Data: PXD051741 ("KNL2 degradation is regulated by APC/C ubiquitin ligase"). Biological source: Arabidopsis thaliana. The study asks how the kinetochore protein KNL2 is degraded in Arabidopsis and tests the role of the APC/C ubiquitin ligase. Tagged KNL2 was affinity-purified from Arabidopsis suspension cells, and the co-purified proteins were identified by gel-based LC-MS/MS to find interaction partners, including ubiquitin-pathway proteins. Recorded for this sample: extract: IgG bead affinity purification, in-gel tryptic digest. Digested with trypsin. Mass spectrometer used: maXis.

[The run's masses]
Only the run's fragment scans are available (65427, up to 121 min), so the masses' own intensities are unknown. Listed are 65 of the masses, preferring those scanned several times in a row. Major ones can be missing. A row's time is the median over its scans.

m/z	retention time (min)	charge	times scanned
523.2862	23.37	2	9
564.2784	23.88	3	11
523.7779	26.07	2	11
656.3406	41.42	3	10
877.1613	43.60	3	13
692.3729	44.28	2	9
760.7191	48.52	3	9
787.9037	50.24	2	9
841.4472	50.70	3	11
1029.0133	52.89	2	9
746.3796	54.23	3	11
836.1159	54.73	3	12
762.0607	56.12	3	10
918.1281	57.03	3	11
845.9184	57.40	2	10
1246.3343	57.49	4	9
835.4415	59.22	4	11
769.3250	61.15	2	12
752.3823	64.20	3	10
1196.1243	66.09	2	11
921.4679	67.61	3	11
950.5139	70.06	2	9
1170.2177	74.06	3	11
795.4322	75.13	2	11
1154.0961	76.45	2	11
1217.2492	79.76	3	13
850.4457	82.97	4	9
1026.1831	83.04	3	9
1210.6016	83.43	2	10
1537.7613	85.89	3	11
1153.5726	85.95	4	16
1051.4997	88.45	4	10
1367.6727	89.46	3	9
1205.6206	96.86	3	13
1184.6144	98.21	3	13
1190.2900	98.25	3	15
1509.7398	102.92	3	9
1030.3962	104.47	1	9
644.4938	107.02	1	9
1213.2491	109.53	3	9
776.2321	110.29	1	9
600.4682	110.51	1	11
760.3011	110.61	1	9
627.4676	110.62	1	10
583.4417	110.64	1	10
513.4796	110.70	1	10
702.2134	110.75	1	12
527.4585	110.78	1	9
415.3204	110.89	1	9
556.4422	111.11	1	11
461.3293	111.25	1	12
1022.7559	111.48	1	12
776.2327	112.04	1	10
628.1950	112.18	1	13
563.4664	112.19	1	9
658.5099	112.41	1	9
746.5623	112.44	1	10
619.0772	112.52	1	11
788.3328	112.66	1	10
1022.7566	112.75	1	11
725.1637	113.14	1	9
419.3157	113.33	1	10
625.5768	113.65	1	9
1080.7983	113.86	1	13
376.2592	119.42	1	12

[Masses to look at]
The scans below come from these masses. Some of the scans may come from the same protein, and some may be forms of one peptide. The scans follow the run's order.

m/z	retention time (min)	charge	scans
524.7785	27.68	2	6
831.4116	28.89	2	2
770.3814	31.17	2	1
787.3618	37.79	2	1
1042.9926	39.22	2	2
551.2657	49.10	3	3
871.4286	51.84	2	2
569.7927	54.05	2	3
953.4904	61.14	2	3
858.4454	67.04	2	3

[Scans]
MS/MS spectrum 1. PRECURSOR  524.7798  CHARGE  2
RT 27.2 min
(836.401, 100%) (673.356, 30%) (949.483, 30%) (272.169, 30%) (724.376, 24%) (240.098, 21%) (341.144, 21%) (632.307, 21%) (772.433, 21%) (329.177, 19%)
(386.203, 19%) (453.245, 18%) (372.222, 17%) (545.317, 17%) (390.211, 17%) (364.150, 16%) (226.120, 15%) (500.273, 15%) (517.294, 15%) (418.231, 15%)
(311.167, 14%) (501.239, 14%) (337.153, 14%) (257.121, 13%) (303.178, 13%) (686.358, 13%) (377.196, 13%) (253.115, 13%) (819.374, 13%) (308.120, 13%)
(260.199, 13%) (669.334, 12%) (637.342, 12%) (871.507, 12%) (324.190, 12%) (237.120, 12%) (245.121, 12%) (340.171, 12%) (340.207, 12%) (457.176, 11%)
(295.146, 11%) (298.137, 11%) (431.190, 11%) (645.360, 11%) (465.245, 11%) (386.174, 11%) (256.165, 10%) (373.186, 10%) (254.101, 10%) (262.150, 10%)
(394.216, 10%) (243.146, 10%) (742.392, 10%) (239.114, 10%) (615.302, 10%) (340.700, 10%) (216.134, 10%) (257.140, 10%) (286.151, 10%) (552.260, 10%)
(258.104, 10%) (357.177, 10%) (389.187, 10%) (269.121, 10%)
Proposed peptides: {"VLGFNQSQR": "almost certain, 99%"}
Peak annotations:
y2-NH3 286.151
y2 303.178
y3-NH3 373.186
y3 390.211
y4-NH3 501.239
y5 632.307
y7-NH3 819.374
y7 836.401
y8 949.483

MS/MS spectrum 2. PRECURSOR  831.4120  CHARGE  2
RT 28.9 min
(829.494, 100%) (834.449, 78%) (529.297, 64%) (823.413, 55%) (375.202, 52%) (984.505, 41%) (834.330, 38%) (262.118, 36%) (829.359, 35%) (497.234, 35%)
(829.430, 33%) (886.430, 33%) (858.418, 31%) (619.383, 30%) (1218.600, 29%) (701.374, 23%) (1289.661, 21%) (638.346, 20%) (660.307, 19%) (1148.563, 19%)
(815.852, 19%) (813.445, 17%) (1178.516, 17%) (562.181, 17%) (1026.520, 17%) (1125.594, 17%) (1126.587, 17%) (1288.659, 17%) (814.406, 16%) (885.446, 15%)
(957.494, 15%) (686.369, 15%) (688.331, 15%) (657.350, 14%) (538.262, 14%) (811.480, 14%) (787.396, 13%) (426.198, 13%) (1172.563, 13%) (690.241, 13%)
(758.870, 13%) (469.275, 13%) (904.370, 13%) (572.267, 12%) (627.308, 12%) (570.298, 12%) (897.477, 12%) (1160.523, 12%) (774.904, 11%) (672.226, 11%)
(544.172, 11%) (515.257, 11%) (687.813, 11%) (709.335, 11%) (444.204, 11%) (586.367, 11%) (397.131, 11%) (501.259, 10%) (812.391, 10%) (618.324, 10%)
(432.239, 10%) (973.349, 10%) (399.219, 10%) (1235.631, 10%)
Proposed peptides: {"ESVQAYVNNQPPSTK": "highly likely, 90%"}
Peak annotations:
b4-H2O 426.198
y4 432.239
b4 444.204
b5-H2O 497.234
y5 529.297
y6 657.350
y8 885.446
y9 984.505
y11 1218.600

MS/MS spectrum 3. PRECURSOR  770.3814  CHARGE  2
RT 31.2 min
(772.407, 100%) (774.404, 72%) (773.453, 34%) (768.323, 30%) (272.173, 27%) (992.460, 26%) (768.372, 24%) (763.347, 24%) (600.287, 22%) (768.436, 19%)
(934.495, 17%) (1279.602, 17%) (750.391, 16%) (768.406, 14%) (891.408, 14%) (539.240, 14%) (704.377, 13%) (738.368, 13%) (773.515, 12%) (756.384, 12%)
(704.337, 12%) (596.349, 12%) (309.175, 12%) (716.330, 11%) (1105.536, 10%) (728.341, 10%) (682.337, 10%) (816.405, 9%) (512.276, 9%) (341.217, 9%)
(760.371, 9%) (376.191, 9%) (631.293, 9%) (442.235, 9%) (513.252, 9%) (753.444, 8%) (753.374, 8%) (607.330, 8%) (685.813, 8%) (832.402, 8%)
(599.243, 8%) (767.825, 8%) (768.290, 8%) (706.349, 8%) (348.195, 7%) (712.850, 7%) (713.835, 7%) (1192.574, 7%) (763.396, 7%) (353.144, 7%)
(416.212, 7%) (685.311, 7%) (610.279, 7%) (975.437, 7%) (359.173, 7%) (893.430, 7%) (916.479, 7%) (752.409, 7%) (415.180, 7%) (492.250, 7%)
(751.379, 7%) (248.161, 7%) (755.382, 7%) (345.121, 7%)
Proposed peptides: {"LFSSLTQYSSNHR": "almost certain, 99%"}
Peak annotations:
b3 348.195
y4 513.252
y5 600.287
y11-H2O²⁺ 631.293
y12²⁺ 713.835
y6 763.347
y7 891.408
y8-NH3 975.437
y8 992.460
y9 1105.536
y10 1192.574
y11 1279.602

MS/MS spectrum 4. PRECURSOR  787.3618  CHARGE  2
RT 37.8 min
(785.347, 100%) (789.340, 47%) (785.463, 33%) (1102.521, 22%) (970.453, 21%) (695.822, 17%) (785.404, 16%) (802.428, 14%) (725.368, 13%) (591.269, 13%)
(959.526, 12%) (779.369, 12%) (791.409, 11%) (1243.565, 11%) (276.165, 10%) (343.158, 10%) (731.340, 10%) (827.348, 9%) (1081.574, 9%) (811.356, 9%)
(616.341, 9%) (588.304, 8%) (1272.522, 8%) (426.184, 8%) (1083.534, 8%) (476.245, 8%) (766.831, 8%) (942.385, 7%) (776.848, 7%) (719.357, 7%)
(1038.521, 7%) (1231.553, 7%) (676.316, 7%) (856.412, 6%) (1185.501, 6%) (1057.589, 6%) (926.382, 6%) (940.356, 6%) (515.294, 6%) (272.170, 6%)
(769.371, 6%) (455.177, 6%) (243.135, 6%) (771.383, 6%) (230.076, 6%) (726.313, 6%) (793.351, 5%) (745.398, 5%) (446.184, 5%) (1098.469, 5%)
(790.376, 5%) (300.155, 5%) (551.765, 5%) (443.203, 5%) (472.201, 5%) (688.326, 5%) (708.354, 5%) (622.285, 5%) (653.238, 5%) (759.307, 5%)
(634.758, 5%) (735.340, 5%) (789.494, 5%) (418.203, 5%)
Proposed peptides: {"DNLEPTPLM[+15.9949]EGEGR": "highly likely, 90%"}
Peak annotations:
b2 230.076
b3 343.158
y4 418.203
b4-NH3 455.177
b4 472.201
y10²⁺ 551.765
y10-CH4SO 1038.521
y10 1102.521
y11 1231.553

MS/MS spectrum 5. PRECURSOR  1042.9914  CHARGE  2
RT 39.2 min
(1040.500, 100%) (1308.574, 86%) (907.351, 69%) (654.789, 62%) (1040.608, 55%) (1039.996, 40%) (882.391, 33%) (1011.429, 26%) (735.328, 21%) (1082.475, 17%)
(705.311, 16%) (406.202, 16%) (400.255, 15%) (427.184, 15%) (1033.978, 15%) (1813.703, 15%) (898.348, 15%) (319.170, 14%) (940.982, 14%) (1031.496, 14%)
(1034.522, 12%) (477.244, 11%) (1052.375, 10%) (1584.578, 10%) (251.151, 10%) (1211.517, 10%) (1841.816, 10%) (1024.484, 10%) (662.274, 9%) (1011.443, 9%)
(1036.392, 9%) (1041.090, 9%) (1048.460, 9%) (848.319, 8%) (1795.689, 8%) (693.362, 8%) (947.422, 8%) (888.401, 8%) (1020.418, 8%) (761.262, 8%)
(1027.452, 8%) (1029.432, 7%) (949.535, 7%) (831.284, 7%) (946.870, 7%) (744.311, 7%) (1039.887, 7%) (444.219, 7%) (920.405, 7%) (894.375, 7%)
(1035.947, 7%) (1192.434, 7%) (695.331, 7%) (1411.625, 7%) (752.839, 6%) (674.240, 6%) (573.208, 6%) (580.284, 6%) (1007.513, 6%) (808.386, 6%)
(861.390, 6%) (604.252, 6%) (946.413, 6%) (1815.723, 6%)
Proposed peptides: {"HIAEEIDENSPTFSDGVPK": "highly likely, 90%"}
Peak annotations:
b2 251.151
y4 400.255
b5 580.284
b6 693.362
b7 808.386
y16²⁺ 882.391
parent-H2O²⁺ 1033.978
y10 1034.522
b17 1841.816

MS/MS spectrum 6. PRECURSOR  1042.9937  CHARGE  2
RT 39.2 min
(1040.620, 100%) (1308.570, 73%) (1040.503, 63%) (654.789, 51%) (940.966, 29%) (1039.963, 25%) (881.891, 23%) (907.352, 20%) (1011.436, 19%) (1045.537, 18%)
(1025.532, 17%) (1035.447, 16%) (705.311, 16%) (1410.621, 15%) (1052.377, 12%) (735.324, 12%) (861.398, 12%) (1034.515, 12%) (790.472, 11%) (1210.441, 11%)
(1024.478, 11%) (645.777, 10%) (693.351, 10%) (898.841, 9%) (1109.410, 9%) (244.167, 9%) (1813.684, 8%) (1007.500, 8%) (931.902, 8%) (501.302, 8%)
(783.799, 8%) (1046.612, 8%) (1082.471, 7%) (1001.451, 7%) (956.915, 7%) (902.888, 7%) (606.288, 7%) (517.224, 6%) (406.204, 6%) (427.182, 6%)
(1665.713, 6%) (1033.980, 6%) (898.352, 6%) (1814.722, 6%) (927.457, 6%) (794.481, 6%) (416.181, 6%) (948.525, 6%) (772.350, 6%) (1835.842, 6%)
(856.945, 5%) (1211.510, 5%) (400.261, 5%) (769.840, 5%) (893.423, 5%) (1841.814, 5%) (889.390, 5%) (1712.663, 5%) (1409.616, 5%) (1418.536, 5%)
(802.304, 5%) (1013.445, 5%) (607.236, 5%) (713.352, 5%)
Same precursor as scan 5 and at about the same time. Shared peaks include that scan's b6, b17, y4 and y10.
Proposed peptides: {"HIAEEIDENSPTFSDGVPK": "about even, 60%"}
Peak annotations:
y2 244.167
y4 400.261
b9-H2O²⁺ 517.224
b6 693.351
parent-H2O²⁺ 1033.980
y10 1034.515
b17 1841.814

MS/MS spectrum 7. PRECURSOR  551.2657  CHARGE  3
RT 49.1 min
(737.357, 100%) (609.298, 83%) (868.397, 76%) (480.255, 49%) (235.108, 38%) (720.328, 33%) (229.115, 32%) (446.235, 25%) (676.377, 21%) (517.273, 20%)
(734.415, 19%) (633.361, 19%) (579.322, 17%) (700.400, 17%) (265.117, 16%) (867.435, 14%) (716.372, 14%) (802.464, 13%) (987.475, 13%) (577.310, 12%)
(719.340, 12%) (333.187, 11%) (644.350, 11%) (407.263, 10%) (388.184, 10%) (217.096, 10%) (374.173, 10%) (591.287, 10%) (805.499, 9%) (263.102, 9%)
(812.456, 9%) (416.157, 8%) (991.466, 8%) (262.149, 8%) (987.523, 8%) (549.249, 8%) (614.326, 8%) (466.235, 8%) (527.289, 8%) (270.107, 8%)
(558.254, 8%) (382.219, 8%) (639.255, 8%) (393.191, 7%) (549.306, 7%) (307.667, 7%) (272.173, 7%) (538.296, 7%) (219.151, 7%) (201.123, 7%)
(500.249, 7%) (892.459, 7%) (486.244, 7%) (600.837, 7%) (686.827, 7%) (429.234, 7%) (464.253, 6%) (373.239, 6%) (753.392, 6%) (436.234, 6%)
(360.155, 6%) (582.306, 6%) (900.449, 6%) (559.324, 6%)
Proposed peptides: {"DFQQFDHTPEFLK": "more likely than not, 65%"}
Peak annotations:
a2 235.108
b2 263.102
y3 407.263
y7²⁺ 436.234
y5 633.361
y11-NH3²⁺ 686.827
y6 734.415

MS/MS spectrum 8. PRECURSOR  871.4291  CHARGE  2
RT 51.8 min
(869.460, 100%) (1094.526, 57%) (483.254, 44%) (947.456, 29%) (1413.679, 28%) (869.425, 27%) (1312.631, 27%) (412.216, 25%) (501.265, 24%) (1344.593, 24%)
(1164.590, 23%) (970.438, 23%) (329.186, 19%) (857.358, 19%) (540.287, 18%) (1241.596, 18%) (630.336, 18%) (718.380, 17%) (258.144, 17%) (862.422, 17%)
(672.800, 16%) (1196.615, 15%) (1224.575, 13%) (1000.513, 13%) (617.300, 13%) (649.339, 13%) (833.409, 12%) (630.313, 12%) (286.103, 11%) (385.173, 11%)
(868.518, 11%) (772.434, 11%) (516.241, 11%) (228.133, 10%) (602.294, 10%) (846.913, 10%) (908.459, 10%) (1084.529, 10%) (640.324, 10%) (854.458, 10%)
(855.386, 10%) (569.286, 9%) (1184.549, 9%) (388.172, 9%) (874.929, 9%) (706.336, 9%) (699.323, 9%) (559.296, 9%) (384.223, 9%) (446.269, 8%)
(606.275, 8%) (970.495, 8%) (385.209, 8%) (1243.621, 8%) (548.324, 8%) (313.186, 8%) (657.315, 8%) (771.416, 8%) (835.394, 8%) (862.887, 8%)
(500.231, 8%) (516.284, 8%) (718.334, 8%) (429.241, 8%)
Proposed peptides: no reliable match

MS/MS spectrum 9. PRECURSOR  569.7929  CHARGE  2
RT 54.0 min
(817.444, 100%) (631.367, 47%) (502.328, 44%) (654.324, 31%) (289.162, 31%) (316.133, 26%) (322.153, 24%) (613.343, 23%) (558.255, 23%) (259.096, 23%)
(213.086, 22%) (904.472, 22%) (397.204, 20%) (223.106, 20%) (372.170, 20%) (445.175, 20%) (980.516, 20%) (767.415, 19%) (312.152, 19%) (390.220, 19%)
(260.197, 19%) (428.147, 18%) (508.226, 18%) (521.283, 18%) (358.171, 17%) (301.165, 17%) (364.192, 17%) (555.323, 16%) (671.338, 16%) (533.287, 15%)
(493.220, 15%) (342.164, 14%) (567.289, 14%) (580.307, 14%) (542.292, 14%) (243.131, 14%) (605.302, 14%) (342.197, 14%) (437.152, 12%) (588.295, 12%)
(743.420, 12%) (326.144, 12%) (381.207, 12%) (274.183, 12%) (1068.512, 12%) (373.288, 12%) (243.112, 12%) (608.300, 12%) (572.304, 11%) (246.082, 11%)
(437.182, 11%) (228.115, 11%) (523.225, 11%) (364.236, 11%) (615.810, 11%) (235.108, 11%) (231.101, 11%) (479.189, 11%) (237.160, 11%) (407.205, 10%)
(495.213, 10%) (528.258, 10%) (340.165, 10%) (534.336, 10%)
Proposed peptides: {"ASYWEELLK": "almost certain, 99%"}
Peak annotations:
y2 260.197
y3 373.288
internal SYW 437.182
internal WEE 445.175
y4 502.328
b4 508.226
y5 631.367
y6 817.444
y7 980.516

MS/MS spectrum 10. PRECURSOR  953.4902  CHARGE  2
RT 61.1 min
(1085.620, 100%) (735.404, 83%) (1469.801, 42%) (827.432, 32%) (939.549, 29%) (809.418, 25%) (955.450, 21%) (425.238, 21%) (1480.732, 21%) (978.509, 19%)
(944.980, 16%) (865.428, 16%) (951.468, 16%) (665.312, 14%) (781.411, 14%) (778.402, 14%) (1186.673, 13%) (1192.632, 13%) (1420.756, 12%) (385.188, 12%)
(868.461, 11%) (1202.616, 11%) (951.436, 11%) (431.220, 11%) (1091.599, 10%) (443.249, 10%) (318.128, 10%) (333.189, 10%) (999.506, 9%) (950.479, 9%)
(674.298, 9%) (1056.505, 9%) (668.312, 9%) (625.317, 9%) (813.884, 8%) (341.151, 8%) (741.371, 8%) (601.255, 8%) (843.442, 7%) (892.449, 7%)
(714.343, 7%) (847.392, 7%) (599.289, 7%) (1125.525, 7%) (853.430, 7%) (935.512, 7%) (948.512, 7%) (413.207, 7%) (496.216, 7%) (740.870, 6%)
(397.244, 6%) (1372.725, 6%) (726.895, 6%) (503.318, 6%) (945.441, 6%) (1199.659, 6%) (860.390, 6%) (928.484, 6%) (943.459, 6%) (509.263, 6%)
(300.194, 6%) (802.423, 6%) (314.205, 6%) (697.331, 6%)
Proposed peptides: {"SINGNIN[+0.9840]TILSITSDQSK": "more likely than not, 80%", "SIN[+0.9840]GNINTILSITSDQSK": "less likely, 5%"}
Peak annotations, assuming the first:
y6 665.312
b7 714.343
y7 778.402
y16²⁺ 853.430
y8 865.428
b9 928.484
parent-NH3²⁺ 944.980
y9 978.509
y10 1091.599
y11 1192.632
y13 1420.756

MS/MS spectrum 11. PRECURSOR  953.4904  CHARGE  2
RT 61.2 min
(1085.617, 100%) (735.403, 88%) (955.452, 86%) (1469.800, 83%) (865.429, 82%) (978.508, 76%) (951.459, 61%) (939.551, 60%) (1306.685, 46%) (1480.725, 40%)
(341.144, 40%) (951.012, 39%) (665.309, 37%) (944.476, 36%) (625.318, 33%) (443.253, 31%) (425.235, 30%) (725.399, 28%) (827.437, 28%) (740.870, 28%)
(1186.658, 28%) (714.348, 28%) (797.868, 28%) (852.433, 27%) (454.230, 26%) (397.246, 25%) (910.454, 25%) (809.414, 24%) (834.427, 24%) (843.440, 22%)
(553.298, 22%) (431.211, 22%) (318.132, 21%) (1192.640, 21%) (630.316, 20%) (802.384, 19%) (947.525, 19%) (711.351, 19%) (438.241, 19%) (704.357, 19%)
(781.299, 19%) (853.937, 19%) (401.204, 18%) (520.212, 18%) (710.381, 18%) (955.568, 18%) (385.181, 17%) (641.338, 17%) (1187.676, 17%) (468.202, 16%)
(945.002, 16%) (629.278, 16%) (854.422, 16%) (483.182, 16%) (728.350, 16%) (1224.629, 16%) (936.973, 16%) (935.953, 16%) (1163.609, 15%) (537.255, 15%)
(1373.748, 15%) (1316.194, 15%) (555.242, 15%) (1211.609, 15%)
Proposed peptides: {"SIN[+0.9840]GNINTILSITSDQSK": "about even, 60%", "SINGN[+0.9840]INTILSITSDQSK": "less likely, 15%"}
Peak annotations, assuming the first:
y6 665.309
y13²⁺ 710.381
b7 714.348
y8 865.429
b9-H2O 910.454
parent-H2O²⁺ 944.476
y9 978.508
y11 1192.640
y12 1306.685

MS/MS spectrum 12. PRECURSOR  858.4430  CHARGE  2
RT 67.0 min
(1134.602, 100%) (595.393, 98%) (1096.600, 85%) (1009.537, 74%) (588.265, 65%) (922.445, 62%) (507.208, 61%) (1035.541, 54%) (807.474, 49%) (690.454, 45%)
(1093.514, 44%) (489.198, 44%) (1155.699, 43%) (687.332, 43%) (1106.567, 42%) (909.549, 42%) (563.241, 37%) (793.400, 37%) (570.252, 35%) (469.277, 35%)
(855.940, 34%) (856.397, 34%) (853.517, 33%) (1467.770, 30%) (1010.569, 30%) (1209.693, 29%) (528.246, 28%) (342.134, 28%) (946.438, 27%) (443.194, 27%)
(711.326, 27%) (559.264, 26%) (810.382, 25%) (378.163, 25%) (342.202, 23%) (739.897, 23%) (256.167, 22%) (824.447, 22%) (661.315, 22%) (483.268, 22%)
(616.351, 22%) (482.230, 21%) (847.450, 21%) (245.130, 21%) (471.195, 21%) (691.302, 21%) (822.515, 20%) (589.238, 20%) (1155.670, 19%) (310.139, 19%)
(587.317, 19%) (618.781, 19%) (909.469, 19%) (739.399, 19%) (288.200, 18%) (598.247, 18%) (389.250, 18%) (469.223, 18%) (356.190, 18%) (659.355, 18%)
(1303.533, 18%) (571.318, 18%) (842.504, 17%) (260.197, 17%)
Proposed peptides: {"TFEEINEYGILFLK": "highly likely, 90%"}
Peak annotations:
y2 260.197
b3 378.163
y8-NH3²⁺ 483.268
b4-H2O 489.198
b4 507.208
y6 690.454
y7 853.517
y9 1096.600
y10 1209.693
y12 1467.770

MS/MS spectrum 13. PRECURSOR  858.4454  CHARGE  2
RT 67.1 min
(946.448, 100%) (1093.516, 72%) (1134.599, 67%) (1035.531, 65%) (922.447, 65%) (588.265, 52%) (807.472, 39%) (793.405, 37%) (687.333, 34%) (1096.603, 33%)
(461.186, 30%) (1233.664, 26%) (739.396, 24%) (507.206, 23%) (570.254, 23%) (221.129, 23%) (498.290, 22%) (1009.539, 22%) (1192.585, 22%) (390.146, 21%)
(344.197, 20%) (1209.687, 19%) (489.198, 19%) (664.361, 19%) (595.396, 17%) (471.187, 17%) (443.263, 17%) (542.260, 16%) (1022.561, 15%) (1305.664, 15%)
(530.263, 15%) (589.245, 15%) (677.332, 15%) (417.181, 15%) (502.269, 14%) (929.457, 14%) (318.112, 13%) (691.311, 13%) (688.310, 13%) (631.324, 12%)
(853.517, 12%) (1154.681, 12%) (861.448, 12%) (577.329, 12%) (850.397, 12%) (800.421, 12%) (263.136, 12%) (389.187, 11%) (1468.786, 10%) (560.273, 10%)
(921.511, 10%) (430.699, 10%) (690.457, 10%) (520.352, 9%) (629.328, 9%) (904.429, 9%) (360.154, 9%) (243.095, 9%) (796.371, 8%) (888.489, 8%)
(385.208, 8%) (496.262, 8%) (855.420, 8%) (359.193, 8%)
The same precursor as scan 12 and at about the same time. Shared peaks include scan 12's b4, y6, y7, y9 and y10.
Proposed peptides: {"TFEEINEYGILFLK": "highly likely, 90%"}
Peak annotations:
a2 221.129
b3-H2O 360.154
b4-H2O 489.198
b4 507.206
y4 520.352
y6 690.457
y7 853.517
y9 1096.603
y10 1209.687

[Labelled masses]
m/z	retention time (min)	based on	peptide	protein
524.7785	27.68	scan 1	VLGFNQSQR	PKL
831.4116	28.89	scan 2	ESVQAYVNNQPPSTK	PKL
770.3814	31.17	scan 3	LFSSLTQYSSNHR	PKL
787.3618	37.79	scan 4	DNLEPTPLM[+15.9949]EGEGR	PKL
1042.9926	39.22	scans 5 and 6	HIAEEIDENSPTFSDGVPK	PKL
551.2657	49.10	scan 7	DFQQFDHTPEFLK (uncertain)	PKL, if the peptide is right
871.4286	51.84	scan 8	no label	-
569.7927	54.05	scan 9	ASYWEELLK	PKL
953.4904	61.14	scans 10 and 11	SINGNIN[+0.9840]TILSITSDQSK (site uncertain)	PKL
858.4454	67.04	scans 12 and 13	TFEEINEYGILFLK	PKL

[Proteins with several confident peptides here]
- Scans 1, 2, 3, 4, 5, 9, 10, 12 and 13: 8 peptides of CHD3-type chromatin-remodeling factor PICKLE (PKL, Q9S775). These scans cover residues 434-446, 852-860, 933-946, 950-958, 986-1018, 1276-1290 and 1300-1317 of its 1384 residues. Scans 6, 7 and 11 may belong here too.